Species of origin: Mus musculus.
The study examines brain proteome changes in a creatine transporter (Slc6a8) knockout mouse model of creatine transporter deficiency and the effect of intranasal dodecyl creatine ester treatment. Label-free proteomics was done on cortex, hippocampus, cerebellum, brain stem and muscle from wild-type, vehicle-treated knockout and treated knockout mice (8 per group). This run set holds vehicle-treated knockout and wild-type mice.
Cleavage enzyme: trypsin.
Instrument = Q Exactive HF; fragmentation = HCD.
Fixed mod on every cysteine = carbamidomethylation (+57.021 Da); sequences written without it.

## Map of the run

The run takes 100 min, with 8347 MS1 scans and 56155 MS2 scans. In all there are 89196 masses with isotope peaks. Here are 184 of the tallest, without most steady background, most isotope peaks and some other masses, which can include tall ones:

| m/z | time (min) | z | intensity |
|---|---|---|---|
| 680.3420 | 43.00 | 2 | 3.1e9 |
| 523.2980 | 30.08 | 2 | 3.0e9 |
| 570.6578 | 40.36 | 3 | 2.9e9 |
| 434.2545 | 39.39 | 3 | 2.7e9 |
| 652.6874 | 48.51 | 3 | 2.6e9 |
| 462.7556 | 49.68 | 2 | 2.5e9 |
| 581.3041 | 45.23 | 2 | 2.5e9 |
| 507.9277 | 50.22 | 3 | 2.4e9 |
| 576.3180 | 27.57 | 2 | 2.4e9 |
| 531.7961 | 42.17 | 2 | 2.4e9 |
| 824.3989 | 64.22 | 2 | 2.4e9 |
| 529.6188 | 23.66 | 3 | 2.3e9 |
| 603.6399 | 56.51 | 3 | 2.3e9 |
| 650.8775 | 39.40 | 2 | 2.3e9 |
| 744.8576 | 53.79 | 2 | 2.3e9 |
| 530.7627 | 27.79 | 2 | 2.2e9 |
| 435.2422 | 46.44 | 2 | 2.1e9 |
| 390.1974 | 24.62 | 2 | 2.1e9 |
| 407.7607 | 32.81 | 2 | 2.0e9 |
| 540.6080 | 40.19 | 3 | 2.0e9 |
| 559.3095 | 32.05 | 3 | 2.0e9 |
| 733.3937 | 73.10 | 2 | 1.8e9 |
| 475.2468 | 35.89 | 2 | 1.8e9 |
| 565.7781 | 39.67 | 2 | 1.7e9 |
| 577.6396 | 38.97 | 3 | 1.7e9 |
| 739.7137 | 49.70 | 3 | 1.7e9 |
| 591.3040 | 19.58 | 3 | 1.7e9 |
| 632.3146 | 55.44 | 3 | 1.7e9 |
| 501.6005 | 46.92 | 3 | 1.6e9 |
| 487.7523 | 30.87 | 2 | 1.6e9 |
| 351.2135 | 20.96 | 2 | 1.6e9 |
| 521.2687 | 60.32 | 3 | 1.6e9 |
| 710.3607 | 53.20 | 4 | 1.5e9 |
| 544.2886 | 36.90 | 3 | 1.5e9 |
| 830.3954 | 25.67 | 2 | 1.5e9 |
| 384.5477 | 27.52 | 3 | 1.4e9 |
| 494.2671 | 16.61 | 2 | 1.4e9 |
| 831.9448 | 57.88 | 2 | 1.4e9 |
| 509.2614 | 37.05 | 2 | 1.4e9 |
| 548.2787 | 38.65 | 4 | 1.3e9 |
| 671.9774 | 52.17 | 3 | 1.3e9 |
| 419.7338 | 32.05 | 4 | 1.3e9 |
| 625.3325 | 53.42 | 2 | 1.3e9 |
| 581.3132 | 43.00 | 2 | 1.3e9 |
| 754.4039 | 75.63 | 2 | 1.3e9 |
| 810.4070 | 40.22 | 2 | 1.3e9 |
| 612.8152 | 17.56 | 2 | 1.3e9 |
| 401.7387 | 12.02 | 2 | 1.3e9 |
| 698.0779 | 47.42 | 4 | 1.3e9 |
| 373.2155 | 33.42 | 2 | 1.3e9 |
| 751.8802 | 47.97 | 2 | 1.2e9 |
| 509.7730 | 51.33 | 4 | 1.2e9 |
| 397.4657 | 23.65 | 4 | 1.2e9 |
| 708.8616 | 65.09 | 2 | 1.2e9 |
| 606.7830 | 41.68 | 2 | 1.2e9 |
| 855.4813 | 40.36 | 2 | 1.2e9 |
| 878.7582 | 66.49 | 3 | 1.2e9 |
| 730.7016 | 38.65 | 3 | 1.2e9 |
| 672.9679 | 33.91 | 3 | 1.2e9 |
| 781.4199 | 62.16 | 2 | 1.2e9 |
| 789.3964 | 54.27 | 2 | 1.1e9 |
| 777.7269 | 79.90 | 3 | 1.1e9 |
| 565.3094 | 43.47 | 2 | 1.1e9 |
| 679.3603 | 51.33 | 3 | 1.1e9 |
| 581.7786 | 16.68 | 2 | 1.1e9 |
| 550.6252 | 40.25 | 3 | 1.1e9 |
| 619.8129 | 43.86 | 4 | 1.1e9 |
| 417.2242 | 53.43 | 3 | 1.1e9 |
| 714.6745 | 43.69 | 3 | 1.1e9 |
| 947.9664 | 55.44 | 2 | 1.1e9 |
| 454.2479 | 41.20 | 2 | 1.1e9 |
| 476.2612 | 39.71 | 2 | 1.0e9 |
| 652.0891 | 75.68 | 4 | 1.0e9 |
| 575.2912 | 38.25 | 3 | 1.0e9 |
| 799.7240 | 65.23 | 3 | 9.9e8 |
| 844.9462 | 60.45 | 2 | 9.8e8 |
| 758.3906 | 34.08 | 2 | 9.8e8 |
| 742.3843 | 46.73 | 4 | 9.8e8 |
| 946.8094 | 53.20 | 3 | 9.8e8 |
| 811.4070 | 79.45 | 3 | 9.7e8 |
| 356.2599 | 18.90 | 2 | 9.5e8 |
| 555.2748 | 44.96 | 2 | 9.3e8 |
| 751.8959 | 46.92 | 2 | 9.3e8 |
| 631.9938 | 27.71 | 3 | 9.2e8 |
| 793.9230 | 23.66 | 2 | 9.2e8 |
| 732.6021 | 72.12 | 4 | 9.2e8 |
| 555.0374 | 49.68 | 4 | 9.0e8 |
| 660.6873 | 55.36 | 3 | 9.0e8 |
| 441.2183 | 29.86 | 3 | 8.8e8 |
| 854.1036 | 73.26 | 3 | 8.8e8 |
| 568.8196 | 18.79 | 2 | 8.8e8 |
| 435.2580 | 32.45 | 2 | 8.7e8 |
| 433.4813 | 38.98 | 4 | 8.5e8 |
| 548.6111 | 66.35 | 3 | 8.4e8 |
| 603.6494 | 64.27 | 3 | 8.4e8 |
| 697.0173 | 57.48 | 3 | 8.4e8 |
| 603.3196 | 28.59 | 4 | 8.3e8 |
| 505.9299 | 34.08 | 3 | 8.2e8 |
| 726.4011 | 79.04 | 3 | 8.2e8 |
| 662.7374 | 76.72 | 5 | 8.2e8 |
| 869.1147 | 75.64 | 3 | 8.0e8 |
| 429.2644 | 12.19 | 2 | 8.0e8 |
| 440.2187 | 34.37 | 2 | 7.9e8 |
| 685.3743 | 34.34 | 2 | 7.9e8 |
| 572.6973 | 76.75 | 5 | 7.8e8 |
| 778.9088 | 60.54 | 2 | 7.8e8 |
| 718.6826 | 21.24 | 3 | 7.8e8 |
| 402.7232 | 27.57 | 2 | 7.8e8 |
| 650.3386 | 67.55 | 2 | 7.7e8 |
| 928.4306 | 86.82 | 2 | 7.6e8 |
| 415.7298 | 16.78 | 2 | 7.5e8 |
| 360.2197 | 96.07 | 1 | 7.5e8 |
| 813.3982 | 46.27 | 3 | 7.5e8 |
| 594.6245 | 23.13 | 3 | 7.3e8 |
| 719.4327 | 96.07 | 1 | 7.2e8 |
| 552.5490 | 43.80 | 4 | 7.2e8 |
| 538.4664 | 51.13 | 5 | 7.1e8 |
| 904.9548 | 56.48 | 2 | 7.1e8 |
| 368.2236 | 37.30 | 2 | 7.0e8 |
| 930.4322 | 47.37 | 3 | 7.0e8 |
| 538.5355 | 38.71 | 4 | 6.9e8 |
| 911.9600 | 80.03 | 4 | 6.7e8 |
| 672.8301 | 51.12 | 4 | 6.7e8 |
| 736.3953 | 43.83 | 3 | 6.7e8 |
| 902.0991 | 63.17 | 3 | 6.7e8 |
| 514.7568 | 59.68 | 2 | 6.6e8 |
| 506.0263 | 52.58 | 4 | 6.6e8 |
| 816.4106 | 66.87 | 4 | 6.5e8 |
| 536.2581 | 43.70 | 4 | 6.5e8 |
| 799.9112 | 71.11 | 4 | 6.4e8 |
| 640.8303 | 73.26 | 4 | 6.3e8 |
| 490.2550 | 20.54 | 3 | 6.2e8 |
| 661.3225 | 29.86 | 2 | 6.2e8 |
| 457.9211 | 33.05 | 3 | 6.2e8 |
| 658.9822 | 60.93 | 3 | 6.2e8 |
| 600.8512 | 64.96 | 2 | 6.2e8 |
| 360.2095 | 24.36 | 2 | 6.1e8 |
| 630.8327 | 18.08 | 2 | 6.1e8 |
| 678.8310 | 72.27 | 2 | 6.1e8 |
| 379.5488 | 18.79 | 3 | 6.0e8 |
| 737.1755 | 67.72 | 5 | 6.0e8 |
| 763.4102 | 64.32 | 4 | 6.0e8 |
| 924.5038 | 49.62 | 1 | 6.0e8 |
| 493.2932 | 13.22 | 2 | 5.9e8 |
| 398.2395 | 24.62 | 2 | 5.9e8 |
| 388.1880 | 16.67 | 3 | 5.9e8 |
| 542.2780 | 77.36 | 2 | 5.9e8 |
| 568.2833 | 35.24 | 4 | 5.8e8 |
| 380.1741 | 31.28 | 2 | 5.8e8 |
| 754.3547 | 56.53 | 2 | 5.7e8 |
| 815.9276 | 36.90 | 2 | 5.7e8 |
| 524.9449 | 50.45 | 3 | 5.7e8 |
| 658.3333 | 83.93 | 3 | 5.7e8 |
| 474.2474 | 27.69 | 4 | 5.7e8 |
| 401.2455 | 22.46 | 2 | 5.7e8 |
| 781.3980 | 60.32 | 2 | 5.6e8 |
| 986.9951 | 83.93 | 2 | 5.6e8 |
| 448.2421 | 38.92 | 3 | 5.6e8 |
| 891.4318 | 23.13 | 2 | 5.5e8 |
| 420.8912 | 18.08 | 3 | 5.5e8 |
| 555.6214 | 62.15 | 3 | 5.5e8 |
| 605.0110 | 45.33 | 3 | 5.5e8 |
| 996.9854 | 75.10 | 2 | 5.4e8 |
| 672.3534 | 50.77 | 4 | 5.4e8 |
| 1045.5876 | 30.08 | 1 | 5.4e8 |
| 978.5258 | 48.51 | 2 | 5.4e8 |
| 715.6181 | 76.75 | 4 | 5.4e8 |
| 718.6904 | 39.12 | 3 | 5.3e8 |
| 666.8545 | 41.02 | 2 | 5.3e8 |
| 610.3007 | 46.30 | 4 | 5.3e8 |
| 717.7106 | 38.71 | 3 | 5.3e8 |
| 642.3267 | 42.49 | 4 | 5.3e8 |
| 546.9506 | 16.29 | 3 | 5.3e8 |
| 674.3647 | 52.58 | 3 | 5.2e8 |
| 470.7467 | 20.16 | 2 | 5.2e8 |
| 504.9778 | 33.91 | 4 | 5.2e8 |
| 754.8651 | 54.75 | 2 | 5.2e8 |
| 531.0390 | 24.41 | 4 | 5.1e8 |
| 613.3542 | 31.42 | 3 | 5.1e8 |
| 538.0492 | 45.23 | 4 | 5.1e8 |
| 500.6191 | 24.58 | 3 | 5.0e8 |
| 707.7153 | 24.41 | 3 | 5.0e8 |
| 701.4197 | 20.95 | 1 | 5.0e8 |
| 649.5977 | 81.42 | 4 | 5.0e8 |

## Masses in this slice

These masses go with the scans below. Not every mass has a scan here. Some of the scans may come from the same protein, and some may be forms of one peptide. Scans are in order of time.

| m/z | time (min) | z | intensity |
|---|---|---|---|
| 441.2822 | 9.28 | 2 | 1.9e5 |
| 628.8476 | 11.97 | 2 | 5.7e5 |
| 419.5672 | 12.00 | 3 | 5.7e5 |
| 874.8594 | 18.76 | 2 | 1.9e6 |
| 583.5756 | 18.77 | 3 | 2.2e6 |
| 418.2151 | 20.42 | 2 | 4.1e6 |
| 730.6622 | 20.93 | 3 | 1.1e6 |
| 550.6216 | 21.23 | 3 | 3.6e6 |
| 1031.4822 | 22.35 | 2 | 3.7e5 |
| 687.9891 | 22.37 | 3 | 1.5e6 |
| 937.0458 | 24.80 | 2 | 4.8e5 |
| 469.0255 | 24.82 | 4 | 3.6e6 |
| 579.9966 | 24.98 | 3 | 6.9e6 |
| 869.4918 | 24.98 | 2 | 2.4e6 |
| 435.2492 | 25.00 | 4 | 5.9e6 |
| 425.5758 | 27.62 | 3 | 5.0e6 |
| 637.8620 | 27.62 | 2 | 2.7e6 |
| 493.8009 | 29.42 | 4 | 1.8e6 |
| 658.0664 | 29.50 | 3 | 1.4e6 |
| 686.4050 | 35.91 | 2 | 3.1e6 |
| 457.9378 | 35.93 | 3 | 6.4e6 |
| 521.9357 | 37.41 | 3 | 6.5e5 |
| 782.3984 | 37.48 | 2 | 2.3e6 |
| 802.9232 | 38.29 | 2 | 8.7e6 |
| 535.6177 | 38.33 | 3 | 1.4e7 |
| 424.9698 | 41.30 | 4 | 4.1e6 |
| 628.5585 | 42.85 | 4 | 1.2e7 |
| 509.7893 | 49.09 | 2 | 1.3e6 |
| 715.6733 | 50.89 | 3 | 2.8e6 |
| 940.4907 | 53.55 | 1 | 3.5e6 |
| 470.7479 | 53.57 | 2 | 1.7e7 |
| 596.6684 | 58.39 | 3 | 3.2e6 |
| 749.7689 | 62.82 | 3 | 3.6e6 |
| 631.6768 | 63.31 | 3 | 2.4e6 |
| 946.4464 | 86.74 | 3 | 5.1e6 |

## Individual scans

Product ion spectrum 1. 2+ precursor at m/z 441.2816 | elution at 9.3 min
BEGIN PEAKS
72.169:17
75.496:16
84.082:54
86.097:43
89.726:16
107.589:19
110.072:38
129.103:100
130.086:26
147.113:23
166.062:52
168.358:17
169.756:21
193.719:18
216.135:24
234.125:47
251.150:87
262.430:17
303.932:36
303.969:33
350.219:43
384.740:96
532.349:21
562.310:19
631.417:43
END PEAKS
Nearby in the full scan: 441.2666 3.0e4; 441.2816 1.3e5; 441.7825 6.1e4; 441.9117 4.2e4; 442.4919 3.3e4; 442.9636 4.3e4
Likeliest peptide: IHVAVSKK (confidence 0.98)
Protein: Titin (Ttn, A2ASS6)
Peak annotations:
84.082,imm(K-NH3)
86.097,imm(L/I)
110.072,imm(H)
129.103,y1-H2O+
130.086,y1-NH3+
147.113,y1+
216.135,int. SK
251.150,b2+
350.219,b3+
384.740,y7++
532.349,y5+
631.417,y6+

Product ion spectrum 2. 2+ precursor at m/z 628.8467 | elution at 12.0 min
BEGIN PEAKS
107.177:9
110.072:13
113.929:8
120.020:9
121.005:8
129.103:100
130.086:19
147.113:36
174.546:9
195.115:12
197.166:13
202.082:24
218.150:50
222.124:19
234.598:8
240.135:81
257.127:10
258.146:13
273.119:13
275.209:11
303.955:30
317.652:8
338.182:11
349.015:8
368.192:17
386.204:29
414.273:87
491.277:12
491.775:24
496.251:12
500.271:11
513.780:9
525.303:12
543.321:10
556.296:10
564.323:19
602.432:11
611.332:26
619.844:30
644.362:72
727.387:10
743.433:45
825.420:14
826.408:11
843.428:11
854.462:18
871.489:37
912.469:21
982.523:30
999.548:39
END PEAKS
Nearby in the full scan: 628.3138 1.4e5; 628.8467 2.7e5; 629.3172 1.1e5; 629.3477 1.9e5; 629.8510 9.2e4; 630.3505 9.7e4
Likeliest peptide: EKQQVTEPVAK (confidence 0.99)
Protein: Titin (Ttn, A2ASS6)
Peak annotations:
129.103,y1-H2O+
130.086,y1-NH3+
147.113,y1+
218.150,y2+
240.135,b2-H2O+
257.127,int. QQ
258.146,b2+
368.192,b3-H2O+
386.204,b3+
414.273,y4+
491.277,y9-H2O++
496.251,b4-H2O+
500.271,y9++
525.303,y5-H2O+
543.321,y5+
564.323,y10++
619.844,precursor-H2O++
644.362,y6+
743.433,y7+
825.420,b7-H2O+
843.428,b7+
854.462,y8-NH3+
871.489,y8+
982.523,y9-NH3+
999.548,y9+

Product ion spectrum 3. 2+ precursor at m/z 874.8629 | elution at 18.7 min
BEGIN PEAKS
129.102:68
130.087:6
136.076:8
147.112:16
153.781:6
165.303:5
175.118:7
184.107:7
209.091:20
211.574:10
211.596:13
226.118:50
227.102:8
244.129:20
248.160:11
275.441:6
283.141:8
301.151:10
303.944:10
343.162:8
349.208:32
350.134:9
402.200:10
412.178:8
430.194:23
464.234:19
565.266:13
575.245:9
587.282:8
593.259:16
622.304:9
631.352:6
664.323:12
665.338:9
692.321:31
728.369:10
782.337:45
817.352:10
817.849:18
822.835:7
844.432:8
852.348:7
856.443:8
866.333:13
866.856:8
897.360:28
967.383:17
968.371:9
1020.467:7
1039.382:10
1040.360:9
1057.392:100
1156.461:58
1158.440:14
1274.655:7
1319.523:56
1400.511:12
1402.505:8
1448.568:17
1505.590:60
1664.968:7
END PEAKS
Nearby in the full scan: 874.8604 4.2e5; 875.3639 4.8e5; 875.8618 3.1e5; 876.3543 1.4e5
Likeliest peptide: DKGEYVCDCGTDTTK (confidence 0.99)
Protein: Titin (Ttn, A2ASS6)
Peak annotations:
129.102,y1-H2O+
130.087,y1-NH3+
136.076,imm(Y)
147.112,y1+
226.118,b2-H2O+
227.102,b2-NH3+
244.129,b2+
248.160,y2+
283.141,b3-H2O+
301.151,b3+
349.208,y3+
350.134,int. GEY
402.200,a4+
412.178,b4-H2O+
430.194,b4+
464.234,y4+
565.266,a5+
575.245,b5-H2O+
593.259,b5+
622.304,y6+
692.321,b6+
782.337,y7+
817.352,y14++
817.849,y14++ 13C
852.348,b7+
897.360,y8+
967.383,b8+
1039.382,y9-H2O+
1040.360,y9-NH3+
1057.392,y9+
1156.461,y10+
1319.523,y11+
1400.511,b12+
1448.568,y12+
1505.590,y13+

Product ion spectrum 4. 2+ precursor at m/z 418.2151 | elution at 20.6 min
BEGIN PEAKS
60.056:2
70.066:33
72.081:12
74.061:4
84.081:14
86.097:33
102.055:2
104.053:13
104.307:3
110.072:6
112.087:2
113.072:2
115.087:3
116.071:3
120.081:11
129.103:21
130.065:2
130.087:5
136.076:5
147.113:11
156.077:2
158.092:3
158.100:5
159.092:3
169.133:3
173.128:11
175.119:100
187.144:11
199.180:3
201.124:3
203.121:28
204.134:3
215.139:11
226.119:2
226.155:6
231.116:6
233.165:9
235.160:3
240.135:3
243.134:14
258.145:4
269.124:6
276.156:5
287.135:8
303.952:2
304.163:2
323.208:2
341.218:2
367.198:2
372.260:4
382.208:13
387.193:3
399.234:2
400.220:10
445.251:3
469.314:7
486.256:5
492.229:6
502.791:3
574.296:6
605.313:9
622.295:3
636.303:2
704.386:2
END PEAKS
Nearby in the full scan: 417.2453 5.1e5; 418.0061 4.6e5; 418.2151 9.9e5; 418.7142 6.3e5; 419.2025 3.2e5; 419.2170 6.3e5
Likeliest peptide: MVISEEK (confidence 0.99)
Protein: Titin (Ttn, A2ASS6)
Peak annotations:
72.081,imm(V)
84.081,imm(K-NH3)
86.097,imm(L/I)
102.055,imm(E)
104.053,imm(M)
129.103,y1-H2O+
130.087,y1-NH3+
147.113,y1+
203.121,a2+
231.116,b2+
258.145,y2-H2O+
276.156,y2+
492.229,y4+
605.313,y5+
704.386,y6+

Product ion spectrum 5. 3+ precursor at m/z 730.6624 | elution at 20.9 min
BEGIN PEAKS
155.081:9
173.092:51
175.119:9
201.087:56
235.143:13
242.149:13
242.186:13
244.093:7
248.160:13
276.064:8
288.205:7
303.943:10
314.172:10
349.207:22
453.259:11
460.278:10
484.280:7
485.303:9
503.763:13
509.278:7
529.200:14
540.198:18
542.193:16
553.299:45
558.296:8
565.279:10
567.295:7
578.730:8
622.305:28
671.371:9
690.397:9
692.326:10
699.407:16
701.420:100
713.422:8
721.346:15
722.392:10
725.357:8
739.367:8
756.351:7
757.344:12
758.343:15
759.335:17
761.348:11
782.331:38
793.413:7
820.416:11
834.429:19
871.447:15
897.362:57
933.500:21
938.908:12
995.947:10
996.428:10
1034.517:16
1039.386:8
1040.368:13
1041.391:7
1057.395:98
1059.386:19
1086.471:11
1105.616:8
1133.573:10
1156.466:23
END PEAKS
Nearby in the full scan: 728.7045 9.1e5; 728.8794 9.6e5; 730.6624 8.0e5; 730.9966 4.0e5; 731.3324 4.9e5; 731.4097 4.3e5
Compared with scan 3, the neutral mass is about 441.25 Da heavier. The peaks in common include scan 3's y2+, y3+, y6+, y7+, y8+, y9+ and y10+. Shifted by that mass: scan 3's b4+ to 871.447 (b8+ here), b5+ to 1034.517 (b9+ here), b6+ to 1133.573 (b10+ here).
Likeliest peptide: AELKDKGEYVCDCGTDTTK (confidence 0.99)
Protein: Titin (Ttn, A2ASS6)
Peak annotations:
173.092,a2+
201.087,b2+
242.186,int. LK
248.160,y2+
276.064,int. CD
314.172,b3+
349.207,y3+
529.200,y9++
558.296,b10-H2O++
565.279,y5+
567.295,b10++
578.730,y10++
622.305,y6+
782.331,y7+
871.447,b8+
897.362,y8+
938.908,y16++
1034.517,b9+
1039.386,y9-H2O+
1040.368,y9-NH3+
1057.395,y9+
1133.573,b10+
1156.466,y10+

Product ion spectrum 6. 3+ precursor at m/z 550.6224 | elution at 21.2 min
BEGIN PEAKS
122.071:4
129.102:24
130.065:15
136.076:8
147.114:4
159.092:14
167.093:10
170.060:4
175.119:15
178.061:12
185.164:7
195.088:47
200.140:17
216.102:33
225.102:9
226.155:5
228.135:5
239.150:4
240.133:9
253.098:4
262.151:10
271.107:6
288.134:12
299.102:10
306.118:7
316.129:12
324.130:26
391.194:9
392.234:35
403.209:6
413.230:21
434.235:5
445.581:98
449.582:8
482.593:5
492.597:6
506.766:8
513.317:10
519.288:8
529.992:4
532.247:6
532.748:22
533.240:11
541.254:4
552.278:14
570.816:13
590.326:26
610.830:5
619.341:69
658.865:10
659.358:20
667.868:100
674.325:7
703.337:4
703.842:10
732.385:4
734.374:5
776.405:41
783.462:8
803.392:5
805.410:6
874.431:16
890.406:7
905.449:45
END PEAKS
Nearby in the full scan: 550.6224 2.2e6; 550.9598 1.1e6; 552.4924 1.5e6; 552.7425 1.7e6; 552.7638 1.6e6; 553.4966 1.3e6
Likeliest peptide: WEPPKNDGGRPIQR (confidence 0.99)
Protein: Titin (Ttn, A2ASS6)
Peak annotations:
159.092,imm(W)
175.119,y1+
288.134,a2+
316.129,b2+
392.234,y7++
413.230,y11+++
445.581,y12+++
506.766,y9++
513.317,y4+
552.278,int. PPKND
570.816,y10++
610.830,y11-NH3++
619.341,y11++
658.865,y12-H2O++
659.358,y12-NH3++
667.868,y12++
732.385,y13++
734.374,b6-H2O+
783.462,y7+

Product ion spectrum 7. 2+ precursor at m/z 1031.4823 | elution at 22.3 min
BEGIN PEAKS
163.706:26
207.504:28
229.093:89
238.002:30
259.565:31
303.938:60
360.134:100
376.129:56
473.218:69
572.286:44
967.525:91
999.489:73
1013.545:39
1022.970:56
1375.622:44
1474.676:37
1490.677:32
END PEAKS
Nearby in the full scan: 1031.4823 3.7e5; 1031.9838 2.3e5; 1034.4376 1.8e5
Likeliest peptide: NNMIVVQGDKHQM(+15.99)MSEGK (confidence 0.30); else NNMIVVQGDKHQMM(+15.99)SEGK (confidence 0.30); else something else (confidence 0.40)
Localization is not certain.
Protein: Titin (Ttn, A2ASS6), if the peptide is right
Peak annotations for the first candidate:
229.093,b2+
360.134,b3+
473.218,b4+
572.286,b5+
1022.970,precursor-NH3++
1490.677,y13+

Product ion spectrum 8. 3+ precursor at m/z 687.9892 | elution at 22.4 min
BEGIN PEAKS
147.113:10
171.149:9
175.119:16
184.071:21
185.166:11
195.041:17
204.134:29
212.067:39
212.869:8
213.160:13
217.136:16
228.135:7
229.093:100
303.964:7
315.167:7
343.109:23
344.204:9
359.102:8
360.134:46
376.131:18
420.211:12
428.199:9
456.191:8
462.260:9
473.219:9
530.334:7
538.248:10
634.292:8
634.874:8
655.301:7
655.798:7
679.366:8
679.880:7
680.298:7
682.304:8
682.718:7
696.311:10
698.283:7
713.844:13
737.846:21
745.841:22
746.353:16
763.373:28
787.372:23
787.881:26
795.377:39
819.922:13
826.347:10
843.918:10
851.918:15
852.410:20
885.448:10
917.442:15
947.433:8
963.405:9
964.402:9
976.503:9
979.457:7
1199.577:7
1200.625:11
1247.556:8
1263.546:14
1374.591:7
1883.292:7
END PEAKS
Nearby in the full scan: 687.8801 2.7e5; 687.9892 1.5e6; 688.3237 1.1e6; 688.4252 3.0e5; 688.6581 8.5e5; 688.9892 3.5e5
Likeliest peptide: NNMIVVQGDKHQM(+15.99)MSEGK (confidence 0.55); else NNMIVVQGDKHQMM(+15.99)SEGK (confidence 0.45)
Localization is not certain.
Protein: Titin (Ttn, A2ASS6)
Peak annotations for the first candidate:
147.113,y1+
185.166,int. IV-CO
204.134,y2+
212.067,b2-NH3+
213.160,int. IV
228.135,int. VQ
229.093,b2+
315.167,y3-H2O+
343.109,b3-NH3+
344.204,int. MIV
360.134,b3+
420.211,y4+
456.191,b4-NH3+
473.219,b4+
634.292,y6-CH4SO+
696.311,y12++
698.283,y6+
713.844,y13-CH4SO++
745.841,y13++
763.373,y14-CH4SO++
795.377,y14++
819.922,y15-CH4SO++
826.347,y7+
851.918,y15++
917.442,y16++
963.405,y8+
964.402,y8+ 13C
1263.546,y11+
1374.591,y12-NH3+

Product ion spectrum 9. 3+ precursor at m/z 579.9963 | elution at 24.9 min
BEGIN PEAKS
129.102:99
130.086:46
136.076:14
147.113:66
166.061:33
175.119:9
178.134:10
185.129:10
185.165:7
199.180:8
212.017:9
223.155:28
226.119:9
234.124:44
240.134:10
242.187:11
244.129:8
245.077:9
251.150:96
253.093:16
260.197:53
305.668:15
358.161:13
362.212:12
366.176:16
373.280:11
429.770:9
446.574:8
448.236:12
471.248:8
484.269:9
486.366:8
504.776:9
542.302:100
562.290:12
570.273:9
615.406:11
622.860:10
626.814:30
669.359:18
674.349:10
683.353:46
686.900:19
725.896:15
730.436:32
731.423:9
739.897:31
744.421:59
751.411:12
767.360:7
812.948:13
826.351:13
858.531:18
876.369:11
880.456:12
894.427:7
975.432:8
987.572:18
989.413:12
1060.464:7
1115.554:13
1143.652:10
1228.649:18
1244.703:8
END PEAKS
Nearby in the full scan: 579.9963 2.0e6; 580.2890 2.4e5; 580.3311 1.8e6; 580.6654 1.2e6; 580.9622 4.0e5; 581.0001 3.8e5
Likeliest peptide: LHDKTGVEKDEIILK (confidence 0.99)
Protein: Titin (Ttn, A2ASS6)
Peak annotations:
129.102,y1-H2O+
130.086,y1-NH3+
147.113,y1+
223.155,a2+
242.187,y2-H2O+
244.129,int. DK
245.077,int. DE
251.150,b2+
253.093,int. HD
260.197,y2+
358.161,int. DEI
366.176,b3+
373.280,y3+
429.770,y7++
471.248,int. DEII
486.366,y4+
504.776,b9++
542.302,y14+++
562.290,b10++
615.406,y5+
622.860,y11++
626.814,b11++
674.349,b12-H2O++
683.353,b12++
686.900,y12++
730.436,y6+
739.897,b13++
744.421,y13++
751.411,b7+
812.948,y14++
858.531,y7+
880.456,b8+
987.572,y8+
1143.652,y10+
1244.703,y11+

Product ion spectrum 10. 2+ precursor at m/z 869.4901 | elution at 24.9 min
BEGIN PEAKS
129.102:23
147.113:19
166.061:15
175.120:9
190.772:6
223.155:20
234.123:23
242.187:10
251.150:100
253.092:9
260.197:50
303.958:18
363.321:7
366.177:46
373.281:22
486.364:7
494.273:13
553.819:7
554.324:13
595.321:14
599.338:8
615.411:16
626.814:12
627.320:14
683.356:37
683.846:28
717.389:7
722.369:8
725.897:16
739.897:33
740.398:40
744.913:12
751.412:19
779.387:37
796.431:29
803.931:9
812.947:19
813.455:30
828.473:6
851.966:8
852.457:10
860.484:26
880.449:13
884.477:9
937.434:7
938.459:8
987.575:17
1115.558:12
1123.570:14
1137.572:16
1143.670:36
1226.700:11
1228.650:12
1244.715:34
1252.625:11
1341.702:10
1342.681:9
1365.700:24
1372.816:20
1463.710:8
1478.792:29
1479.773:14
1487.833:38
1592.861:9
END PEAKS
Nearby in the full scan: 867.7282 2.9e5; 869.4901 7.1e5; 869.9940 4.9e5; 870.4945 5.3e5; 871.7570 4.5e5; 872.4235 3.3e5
Same neutral mass as scan 9, at another charge and at about the same time. Recurring here: that scan's y2+, y3+, y4+, y5+, y8+, y10+, y11+ and y14++.
Likeliest peptide: LHDKTGVEKDEIILK (confidence 0.99)
Protein: Titin (Ttn, A2ASS6)
Peak annotations:
129.102,y1-H2O+
147.113,y1+
223.155,a2+
242.187,y2-H2O+
251.150,b2+
253.092,int. HD
260.197,y2+
366.177,b3+
373.281,y3+
486.364,y4+
494.273,b4+
595.321,b5+
615.411,y5+
626.814,b11++
627.320,b11++ 13C
683.356,b12++
739.897,b13++
740.398,b13++ 13C
751.412,b7+
796.431,b14++
812.947,y14++
813.455,y14++ 13C
852.457,a8+
860.484,precursor-H2O++
880.449,b8+
987.575,y8+
1123.570,b10+
1143.670,y10+
1226.700,y11-H2O+
1244.715,y11+
1252.625,b11+
1365.700,b12+
1372.816,y12+
1478.792,b13+
1487.833,y13+

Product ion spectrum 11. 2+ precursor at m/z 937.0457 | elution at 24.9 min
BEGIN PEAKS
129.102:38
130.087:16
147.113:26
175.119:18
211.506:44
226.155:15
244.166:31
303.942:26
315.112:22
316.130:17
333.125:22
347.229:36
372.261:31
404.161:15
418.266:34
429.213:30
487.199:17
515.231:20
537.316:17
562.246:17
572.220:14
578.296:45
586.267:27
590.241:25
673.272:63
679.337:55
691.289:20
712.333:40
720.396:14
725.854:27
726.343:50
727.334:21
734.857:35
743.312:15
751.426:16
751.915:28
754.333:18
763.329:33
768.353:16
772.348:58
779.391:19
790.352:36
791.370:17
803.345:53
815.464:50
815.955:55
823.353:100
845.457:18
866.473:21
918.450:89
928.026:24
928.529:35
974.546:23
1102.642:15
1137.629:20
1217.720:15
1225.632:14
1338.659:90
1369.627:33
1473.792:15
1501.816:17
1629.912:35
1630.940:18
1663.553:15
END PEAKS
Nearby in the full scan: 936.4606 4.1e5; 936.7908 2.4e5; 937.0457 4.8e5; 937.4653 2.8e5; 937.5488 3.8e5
Likeliest peptide: EWLVKPIRDQHVKPK (confidence 0.98)
Protein: Titin (Ttn, A2ASS6)
Peak annotations:
129.102,y1-H2O+
130.087,y1-NH3+
147.113,y1+
226.155,y2-H2O+
244.166,y2+
316.130,b2+
372.261,y3+
429.213,b3+
751.426,b12++
815.464,b13++
928.026,precursor-H2O++
928.529,precursor-NH3++
1102.642,y9-H2O+
1137.629,b9+
1217.720,y10+
1501.816,b12+
1629.912,b13+

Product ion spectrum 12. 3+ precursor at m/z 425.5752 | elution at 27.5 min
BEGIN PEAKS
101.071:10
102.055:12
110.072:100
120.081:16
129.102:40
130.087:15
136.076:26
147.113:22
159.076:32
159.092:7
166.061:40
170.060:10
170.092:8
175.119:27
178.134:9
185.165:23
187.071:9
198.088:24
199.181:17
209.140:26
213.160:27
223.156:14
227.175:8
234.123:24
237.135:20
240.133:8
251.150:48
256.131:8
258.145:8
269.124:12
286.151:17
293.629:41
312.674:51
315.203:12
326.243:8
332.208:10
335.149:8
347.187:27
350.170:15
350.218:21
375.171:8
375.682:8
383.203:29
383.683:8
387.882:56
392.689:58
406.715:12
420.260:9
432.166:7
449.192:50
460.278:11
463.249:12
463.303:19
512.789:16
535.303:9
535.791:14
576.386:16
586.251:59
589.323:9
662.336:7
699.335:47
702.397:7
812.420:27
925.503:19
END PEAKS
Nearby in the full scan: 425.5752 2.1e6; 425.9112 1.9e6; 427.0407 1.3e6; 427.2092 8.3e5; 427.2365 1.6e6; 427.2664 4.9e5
Likeliest peptide: IHVLILHNCR (confidence 0.99)
Protein: Titin (Ttn, A2ASS6)
Peak annotations:
110.072,imm(H)
175.119,y1+
185.165,int. VL-CO
199.181,int. LI-CO
209.140,int. HV-CO
213.160,int. VL
223.156,a2+
227.175,int. LI
237.135,int. HV
251.150,b2+
293.629,y4++
326.243,int. VLI
332.208,b3-H2O+
335.149,y2+
350.170,y5++
350.218,b3+
387.882,y9+++
406.715,y6++
432.166,y3-NH3+
449.192,y3+
463.303,b4+
512.789,y8++
576.386,b5+
586.251,y4+
699.335,y5+
812.420,y6+
925.503,y7+

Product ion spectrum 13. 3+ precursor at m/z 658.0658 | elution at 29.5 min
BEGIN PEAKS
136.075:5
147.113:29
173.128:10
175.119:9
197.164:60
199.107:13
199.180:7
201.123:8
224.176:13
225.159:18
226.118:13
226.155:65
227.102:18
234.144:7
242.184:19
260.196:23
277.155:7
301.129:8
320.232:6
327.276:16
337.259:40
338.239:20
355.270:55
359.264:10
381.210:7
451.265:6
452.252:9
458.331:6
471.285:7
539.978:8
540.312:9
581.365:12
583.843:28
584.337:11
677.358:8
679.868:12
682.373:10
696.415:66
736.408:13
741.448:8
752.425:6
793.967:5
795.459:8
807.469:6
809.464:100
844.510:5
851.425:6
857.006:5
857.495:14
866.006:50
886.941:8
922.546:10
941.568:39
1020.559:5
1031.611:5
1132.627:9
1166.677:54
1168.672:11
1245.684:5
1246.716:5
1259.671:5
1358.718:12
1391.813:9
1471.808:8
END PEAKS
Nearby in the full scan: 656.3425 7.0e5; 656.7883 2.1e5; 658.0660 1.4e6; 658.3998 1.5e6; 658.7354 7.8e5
Likeliest peptide: KLLPEPKPQPKEEVVLK (confidence 0.99)
Protein: Titin (Ttn, A2ASS6)
Peak annotations:
147.113,y1+
199.107,int. PE-CO
224.176,b2-H2O+
225.159,b2-NH3+
226.118,int. PQ
226.155,int. PK
227.102,int. PE
242.184,b2+
260.196,y2+
327.276,a3+
337.259,b3-H2O+
338.239,b3-NH3+
355.270,b3+
359.264,y3+
451.265,int. PKPQ
452.252,int. PEPK
458.331,y4+
471.285,y8++
539.978,y14+++
540.312,y14+++ 13C
581.365,b5+
583.843,y10++
677.358,int. PEPKPQ
682.373,int. PKEEVV
696.415,y12++
752.425,y13-NH3++
807.469,b14++
809.464,y14++
844.510,y7+
857.006,b15++
857.495,y15-NH3++
866.006,y15++
922.546,y16++
941.568,y8+
1031.611,b9+
1166.677,y10+
1391.813,y12+

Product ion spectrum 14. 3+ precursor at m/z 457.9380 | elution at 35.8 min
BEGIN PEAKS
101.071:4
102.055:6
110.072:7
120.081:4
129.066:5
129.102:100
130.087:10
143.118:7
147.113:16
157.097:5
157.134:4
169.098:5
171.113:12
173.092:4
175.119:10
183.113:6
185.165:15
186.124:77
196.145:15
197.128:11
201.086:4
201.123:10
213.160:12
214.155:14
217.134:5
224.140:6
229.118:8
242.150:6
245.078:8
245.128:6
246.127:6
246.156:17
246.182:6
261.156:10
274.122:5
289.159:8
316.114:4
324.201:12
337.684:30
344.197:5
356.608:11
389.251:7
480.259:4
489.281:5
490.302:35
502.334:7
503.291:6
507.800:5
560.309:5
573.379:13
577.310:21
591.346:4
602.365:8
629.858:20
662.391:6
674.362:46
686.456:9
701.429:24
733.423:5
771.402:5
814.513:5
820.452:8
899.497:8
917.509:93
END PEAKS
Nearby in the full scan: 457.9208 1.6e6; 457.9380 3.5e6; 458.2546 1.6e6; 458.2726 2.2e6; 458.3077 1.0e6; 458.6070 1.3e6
Likeliest peptide: IGVGKPSAATPFVK (confidence 0.99)
Protein: Titin (Ttn, A2ASS6)
Peak annotations:
120.081,imm(F)
129.102,y1-H2O+
130.087,y1-NH3+
143.118,a2+
147.113,y1+
171.113,b2+
197.128,y3++
246.182,y2+
344.197,int. PFV
490.302,y4+
591.346,y5+
629.858,y13++
662.391,y6+
733.423,y7+
820.452,y8+
899.497,y9-H2O+
917.509,y9+

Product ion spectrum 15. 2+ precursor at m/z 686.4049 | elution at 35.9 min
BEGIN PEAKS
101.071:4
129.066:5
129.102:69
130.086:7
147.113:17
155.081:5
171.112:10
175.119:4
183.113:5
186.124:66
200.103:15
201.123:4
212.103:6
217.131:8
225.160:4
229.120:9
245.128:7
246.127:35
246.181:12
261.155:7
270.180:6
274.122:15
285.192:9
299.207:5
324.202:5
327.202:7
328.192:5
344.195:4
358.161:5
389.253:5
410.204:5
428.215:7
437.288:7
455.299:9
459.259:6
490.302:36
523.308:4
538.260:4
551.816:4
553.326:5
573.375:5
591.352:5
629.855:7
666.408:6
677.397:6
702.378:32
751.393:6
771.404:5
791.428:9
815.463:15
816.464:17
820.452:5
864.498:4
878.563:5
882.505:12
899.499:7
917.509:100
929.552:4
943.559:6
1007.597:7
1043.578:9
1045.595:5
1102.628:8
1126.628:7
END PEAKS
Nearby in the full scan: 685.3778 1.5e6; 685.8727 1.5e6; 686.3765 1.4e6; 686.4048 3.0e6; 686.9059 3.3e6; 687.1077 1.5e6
Same neutral mass as scan 14, in a different charge state and at about the same time. The peaks in common include that scan's b2+, y1+, y2+, y4+, y5+, y8+, y9+ and y13++.
Likeliest peptide: IGVGKPSAATPFVK (confidence 0.99)
Protein: Titin (Ttn, A2ASS6)
Peak annotations:
129.102,y1-H2O+
130.086,y1-NH3+
147.113,y1+
171.112,b2+
246.181,y2+
270.180,b3+
285.192,int. VGK
299.207,a4+
327.202,b4+
344.195,int. PFV
428.215,int. PSAAT
437.288,b5-H2O+
455.299,b5+
459.259,y9++
490.302,y4+
523.308,y10++
551.816,y11++
591.352,y5+
629.855,y13++
677.397,precursor-H2O++
820.452,y8+
864.498,b10-H2O+
882.505,b10+
899.499,y9-H2O+
917.509,y9+
1045.595,y10+
1102.628,y11+
1126.628,b12+

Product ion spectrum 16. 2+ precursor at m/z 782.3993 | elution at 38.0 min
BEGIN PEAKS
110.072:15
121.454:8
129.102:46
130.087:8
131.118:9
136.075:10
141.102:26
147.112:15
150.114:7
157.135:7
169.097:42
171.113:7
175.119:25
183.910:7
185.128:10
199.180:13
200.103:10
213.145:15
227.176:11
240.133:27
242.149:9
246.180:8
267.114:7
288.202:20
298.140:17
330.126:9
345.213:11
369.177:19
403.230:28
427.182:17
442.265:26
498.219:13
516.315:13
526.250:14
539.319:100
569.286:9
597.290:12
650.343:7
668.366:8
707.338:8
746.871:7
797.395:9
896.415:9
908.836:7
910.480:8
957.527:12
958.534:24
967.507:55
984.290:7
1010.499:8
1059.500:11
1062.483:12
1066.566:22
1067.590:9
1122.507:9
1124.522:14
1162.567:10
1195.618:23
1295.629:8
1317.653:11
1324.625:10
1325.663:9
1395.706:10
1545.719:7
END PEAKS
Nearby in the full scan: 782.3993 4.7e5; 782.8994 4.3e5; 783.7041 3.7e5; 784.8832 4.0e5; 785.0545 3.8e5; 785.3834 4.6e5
Likeliest peptide: APAEEVGIEEPPPTK (confidence 0.99)
Protein: Titin (Ttn, A2ASS6)
Peak annotations:
129.102,y1-H2O+
130.087,y1-NH3+
141.102,a2+
147.112,y1+
169.097,b2+
171.113,int. GI
240.133,b3+
298.140,int. PAE
330.126,int. AEE
345.213,y3+
369.177,b4+
427.182,int. PAEE
442.265,y4+
498.219,b5+
526.250,int. PAEEV
539.319,y5+
597.290,b6+
650.343,y6-H2O+
668.366,y6+
746.871,y14++
797.395,y7+
910.480,y8+
967.507,y9+
1066.566,y10+
1195.618,y11+
1395.706,y13+

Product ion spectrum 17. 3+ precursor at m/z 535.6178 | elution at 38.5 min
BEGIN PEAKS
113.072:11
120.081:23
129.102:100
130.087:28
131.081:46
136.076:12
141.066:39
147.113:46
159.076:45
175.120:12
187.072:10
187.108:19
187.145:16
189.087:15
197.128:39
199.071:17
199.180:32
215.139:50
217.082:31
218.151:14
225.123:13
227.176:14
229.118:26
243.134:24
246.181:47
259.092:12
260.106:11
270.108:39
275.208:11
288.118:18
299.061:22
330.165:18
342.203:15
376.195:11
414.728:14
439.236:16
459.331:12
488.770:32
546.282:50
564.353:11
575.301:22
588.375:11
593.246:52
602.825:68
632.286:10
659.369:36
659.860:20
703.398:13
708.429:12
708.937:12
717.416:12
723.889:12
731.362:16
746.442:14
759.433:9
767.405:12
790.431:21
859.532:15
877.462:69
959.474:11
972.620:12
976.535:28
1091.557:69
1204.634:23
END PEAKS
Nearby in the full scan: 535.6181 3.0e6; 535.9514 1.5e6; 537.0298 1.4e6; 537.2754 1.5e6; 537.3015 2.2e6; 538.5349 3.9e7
Likeliest peptide: ASEIIDVSSKAEEVK (confidence 0.99)
Protein: Titin (Ttn, A2ASS6)
Peak annotations:
129.102,y1-H2O+
130.087,y1-NH3+
131.081,a2+
141.066,b2-H2O+
147.113,y1+
159.076,b2+
187.108,int. VS
189.087,int. SE-CO
199.071,int. SE-H2O
199.180,int. II-CO
215.139,int. EI-CO
217.082,int. SE
225.123,int. EI-H2O
227.176,int. II
229.118,int. ID
243.134,int. EI
246.181,y2+
259.092,int. EE
270.108,b3-H2O+
288.118,b3+
330.165,int. SEI
342.203,int. IID
439.236,y8++
488.770,y9++
546.282,y10++
575.301,y5+
602.825,y11++
659.369,y12++
703.398,y6+
723.889,y13++
767.405,y14++
790.431,y7+
877.462,y8+
976.535,y9+
1091.557,y10+
1204.634,y11+

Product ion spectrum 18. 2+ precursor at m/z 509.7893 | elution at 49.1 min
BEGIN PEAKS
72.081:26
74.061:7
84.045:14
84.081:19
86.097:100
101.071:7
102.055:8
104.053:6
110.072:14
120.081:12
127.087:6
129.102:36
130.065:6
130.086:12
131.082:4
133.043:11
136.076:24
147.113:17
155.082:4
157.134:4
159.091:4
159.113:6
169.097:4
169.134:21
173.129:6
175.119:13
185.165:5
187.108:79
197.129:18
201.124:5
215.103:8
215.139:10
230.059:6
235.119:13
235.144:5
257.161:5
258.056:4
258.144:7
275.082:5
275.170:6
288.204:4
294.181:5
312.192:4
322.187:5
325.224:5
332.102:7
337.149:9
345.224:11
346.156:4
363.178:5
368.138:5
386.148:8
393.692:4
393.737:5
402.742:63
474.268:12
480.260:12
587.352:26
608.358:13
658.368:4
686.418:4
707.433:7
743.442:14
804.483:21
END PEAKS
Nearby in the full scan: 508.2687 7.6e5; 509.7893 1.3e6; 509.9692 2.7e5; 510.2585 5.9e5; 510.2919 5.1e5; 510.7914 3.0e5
Likeliest peptide: DVPVKWFK (confidence 0.99)
Protein: Titin (Ttn, A2ASS6)
Peak annotations:
72.081,imm(V)
84.081,imm(K-NH3)
120.081,imm(F)
129.102,y1-H2O+
130.086,y1-NH3+
147.113,y1+
159.091,imm(W)
187.108,a2+
215.103,b2+
294.181,y2+
325.224,int. PVK
402.742,y6++
480.260,y3+
608.358,y4+
658.368,int. PVKWF
707.433,y5+
804.483,y6+

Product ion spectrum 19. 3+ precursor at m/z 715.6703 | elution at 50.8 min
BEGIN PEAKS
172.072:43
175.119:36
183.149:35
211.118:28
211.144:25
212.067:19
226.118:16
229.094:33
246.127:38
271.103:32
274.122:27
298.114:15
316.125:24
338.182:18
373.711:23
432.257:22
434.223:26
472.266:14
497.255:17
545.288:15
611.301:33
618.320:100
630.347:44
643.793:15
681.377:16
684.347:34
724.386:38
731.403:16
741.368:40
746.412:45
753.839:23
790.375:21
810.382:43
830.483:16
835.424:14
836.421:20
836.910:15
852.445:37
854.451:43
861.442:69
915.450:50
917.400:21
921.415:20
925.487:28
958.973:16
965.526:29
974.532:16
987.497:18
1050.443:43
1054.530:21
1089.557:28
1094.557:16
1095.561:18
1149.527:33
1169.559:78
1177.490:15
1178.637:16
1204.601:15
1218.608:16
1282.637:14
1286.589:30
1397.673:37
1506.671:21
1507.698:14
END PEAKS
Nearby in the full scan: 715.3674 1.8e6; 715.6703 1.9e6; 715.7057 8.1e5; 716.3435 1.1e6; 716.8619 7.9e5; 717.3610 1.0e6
Likeliest peptide: NGGSPIIGYHVEMCPVGTEK (confidence 0.90)
Protein: Titin (Ttn, A2ASS6)
Peak annotations:
172.072,b2+
212.067,b3-NH3+
229.094,b3+
298.114,b4-H2O+
316.125,b4+
434.223,y4+
630.347,y6+
643.793,y11++
681.377,int. PIIGYH
753.839,y13++
790.375,y7+
810.382,y14++
915.450,y16++
921.415,y8+
958.973,y17++
1095.561,b11+
1149.527,y10+
1286.589,y11+
1506.671,y13+
Further peaks fit a co-eluting peptide: ARPFPDGLAEDIDKGEVSAR (3+, m/z 715.03): y1+ 175.119, y4+ 432.257, b4+ 472.266, y6+ 618.320, b6+ 684.347, b7+ 741.368, y7+ 746.412, b8+ 854.451, y8+ 861.442, b9+ 925.487, y9+ 974.532, b10+ 1054.530, y10+ 1089.557, b11+ 1169.559, b12+ 1282.637, b13+ 1397.673

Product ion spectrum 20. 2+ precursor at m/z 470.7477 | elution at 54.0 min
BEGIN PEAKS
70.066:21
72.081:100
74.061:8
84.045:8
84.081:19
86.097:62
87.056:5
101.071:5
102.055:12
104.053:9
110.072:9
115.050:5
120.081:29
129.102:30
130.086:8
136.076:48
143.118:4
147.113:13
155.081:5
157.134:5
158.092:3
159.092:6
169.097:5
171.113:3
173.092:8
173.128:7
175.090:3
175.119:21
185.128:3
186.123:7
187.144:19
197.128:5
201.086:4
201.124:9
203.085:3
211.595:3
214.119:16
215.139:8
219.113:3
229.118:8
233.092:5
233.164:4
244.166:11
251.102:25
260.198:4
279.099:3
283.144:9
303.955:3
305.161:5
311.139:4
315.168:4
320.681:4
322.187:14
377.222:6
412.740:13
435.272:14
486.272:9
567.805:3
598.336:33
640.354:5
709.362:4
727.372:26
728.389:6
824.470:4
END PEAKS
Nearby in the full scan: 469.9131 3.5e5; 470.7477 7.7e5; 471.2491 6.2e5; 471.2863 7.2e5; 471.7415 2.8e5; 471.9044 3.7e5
Likeliest peptide: GGVEYLFR (confidence 0.99)
Protein: Titin (Ttn, A2ASS6)
Peak annotations:
72.081,imm(V)
84.045,imm(E-H2O)
86.097,imm(L/I)
87.056,a2+
102.055,imm(E)
115.050,b2+
120.081,imm(F)
136.076,imm(Y)
158.092,y1-NH3+
175.119,y1+
186.123,a3+
201.124,int. VE-CO
214.119,b3+
229.118,int. VE
305.161,y2-NH3+
322.187,y2+
435.272,y3+
598.336,y4+
709.362,y5-H2O+
727.372,y5+

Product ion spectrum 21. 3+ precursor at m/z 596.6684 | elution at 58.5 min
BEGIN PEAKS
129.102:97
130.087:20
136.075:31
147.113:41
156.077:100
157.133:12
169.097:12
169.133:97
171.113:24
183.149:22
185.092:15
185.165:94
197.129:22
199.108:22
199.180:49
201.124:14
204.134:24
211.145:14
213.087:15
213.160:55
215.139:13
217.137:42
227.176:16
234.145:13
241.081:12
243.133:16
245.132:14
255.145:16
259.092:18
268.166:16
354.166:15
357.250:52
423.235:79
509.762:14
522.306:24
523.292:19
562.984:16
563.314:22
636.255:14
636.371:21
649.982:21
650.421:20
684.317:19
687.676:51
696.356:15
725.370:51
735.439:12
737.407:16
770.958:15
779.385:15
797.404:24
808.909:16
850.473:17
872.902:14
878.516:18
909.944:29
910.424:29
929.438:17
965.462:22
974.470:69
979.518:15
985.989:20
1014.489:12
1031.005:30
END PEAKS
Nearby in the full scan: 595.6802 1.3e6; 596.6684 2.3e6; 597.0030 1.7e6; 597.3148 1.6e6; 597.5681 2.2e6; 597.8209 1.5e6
Likeliest peptide: TPVQEEIIEVKVPAVH (confidence 0.99)
Protein: Titin (Ttn, A2ASS6)
Peak annotations:
156.077,y1+
171.113,a2+
199.108,b2+
255.145,y2+
423.235,y4+
522.306,y5+
562.984,y15+++
563.314,y15+++ 13C
684.317,b6+
737.407,y13-NH3++
797.404,b7+
878.516,y8+

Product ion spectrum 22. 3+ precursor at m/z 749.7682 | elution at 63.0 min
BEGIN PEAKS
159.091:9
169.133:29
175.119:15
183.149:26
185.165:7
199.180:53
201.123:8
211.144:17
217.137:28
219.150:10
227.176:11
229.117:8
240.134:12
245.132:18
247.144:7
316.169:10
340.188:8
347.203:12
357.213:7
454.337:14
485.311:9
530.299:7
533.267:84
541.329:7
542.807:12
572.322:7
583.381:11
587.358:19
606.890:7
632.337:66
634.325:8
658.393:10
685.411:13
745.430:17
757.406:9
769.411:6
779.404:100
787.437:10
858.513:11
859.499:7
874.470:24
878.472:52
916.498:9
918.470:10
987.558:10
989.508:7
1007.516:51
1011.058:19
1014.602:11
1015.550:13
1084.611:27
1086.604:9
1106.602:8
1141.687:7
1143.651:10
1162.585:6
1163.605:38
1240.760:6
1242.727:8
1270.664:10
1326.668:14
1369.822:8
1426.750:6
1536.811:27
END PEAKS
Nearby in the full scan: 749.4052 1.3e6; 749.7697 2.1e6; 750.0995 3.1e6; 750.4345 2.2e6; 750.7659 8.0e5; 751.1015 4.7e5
Likeliest peptide: LIKVEKPLYGVEVFVGETAR (confidence 0.90)
Protein: Titin (Ttn, A2ASS6)
Peak annotations:
169.133,b3-H2O++
175.119,y1+
183.149,int. PL-CO
199.180,a2+
201.123,int. VE-CO
211.144,int. PL
219.150,int. VF-CO
227.176,b2+
229.117,int. VE
247.144,int. VF
347.203,y3+
357.213,int. KVE
454.337,b4+
485.311,int. KVEK
530.299,int. PLYGV
533.267,y5+
583.381,b5+
632.337,y6+
685.411,b12++
779.404,y7+
878.472,y8+
989.508,y9-H2O+
1007.516,y9+
1011.058,y18++
1141.687,b10+
1163.605,y11+
1240.760,b11+
1326.668,y12+
1369.822,b12+
1536.811,y14+
Further peaks fit a co-eluting peptide: IMAVNKYGVGEPLESAPVLMK (3+, m/z 749.40): b2+ 245.132, b3+ 316.169, y5+ 587.358, y6+ 658.393, y7+ 745.430, y8+ 874.470, y9+ 987.558, y10+ 1084.611, b11+ 1162.585, y12+ 1270.664

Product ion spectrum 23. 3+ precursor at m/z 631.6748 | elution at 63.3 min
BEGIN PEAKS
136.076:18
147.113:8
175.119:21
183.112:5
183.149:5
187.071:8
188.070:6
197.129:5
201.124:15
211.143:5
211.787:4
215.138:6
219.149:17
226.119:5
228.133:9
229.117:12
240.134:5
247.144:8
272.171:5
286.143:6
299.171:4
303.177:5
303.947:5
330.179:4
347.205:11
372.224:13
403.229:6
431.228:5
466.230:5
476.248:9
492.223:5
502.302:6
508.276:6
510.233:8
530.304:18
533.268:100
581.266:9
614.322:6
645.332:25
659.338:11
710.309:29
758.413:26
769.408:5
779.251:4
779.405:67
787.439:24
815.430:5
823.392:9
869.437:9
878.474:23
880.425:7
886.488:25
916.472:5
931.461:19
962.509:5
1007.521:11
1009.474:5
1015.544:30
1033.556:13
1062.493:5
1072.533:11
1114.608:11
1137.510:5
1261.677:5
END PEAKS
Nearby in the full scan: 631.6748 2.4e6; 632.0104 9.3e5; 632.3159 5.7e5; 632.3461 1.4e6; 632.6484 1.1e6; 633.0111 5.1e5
Relative to scan 22, this peptide measures about 354.28 Da lighter. The peaks in common include that scan's y1+, y3+, y5+, y7+, y8+ and y9+. Shifted by that mass, divided by the ion's charge: that scan's b11+ to 886.488 (b8+ here), b12+ to 1015.544 (b9+ here), b12++ to 508.276 (b9++ here).
Likeliest peptide: VEKPLYGVEVFVGETAR (confidence 0.99)
Protein: Titin (Ttn, A2ASS6)
Peak annotations:
136.076,imm(Y)
175.119,y1+
183.149,int. PL-CO
187.071,int. GE
201.124,a2+
211.143,int. PL
219.149,int. VF-CO
229.117,b2+
247.144,int. VF
330.179,y3-NH3+
347.205,y3+
431.228,y8-NH3++
476.248,y4+
502.302,int. KPLY
508.276,b9++
533.268,y5+
614.322,y6-H2O+
659.338,int. PLYGVE
779.405,y7+
787.439,b7+
815.430,b15-H2O++
878.474,y8+
886.488,b8+
1007.521,y9+
1015.544,b9+
1114.608,b10+
1261.677,b11+
Further peaks fit a co-eluting peptide: HADSVAELGEQIDNLQR (3+, m/z 632.31): y2+ 303.177, b5+ 510.233, y4+ 530.304, b6+ 581.266, y5+ 645.332, b7+ 710.309, y6+ 758.413, b8+ 823.392, y9+ 1072.533, b11+ 1137.510

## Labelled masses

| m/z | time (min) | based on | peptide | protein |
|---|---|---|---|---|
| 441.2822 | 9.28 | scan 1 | IHVAVSKK | Ttn |
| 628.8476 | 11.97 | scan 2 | EKQQVTEPVAK | Ttn |
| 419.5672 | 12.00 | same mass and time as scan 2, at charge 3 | EKQQVTEPVAK | Ttn |
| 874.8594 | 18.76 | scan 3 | DKGEYVCDCGTDTTK | Ttn |
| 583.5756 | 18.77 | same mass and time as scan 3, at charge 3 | DKGEYVCDCGTDTTK | Ttn |
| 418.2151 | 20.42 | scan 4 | MVISEEK | Ttn |
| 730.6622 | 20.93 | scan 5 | AELKDKGEYVCDCGTDTTK | Ttn |
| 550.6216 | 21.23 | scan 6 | WEPPKNDGGRPIQR | Ttn |
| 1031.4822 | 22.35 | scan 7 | NNMIVVQGDKHQM(+15.99)MSEGK (only a guess) | Ttn, if the peptide is right |
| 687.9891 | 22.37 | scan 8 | NNMIVVQGDKHQM(+15.99)MSEGK (site uncertain) | Ttn |
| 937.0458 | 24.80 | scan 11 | EWLVKPIRDQHVKPK | Ttn |
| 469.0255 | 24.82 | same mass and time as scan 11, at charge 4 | EWLVKPIRDQHVKPK | Ttn |
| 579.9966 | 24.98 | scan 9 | LHDKTGVEKDEIILK | Ttn |
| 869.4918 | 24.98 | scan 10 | LHDKTGVEKDEIILK | Ttn |
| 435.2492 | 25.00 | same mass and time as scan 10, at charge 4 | LHDKTGVEKDEIILK | Ttn |
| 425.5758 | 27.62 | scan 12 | IHVLILHNCR | Ttn |
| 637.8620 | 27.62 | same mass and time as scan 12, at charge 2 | IHVLILHNCR | Ttn |
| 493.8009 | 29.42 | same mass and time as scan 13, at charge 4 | KLLPEPKPQPKEEVVLK | Ttn |
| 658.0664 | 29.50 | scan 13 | KLLPEPKPQPKEEVVLK | Ttn |
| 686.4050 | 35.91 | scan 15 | IGVGKPSAATPFVK | Ttn |
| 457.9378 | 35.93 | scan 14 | IGVGKPSAATPFVK | Ttn |
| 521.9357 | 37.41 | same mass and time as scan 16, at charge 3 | APAEEVGIEEPPPTK | Ttn |
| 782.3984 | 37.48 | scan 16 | APAEEVGIEEPPPTK | Ttn |
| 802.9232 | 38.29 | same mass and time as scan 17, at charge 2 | ASEIIDVSSKAEEVK | Ttn |
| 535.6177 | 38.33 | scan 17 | ASEIIDVSSKAEEVK | Ttn |
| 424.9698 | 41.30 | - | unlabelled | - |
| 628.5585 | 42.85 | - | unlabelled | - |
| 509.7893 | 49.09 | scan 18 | DVPVKWFK | Ttn |
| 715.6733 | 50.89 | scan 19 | NGGSPIIGYHVEMCPVGTEK | Ttn |
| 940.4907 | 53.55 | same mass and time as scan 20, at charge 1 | GGVEYLFR | Ttn |
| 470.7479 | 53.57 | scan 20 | GGVEYLFR | Ttn |
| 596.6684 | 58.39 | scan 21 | TPVQEEIIEVKVPAVH | Ttn |
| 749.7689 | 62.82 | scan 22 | LIKVEKPLYGVEVFVGETAR | Ttn |
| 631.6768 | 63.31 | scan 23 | VEKPLYGVEVFVGETAR | Ttn |
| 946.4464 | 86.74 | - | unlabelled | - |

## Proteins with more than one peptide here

- Scans 1, 2, 3, 4, 5, 6, 8, 9, 10, 11, 12, 13, 14, 15, 16, 17, 18, 19, 20, 21, 22 and 23: 20 peptides of Titin (Ttn, A2ASS6). These scans cover residues 9912-9926, 10107-10122, 10126-10132, 10160-10167, 10494-10508, 10732-10742, 12725-12741, 13095-13109, 13458-13472, 13478-13485, 13512-13530, 13539-13558, 13949-13958, 14736-14753, 14945-14952, 15060-15073, 15993-16006 and 16100-16119 of its 35213 residues. Scan 7 may belong here too.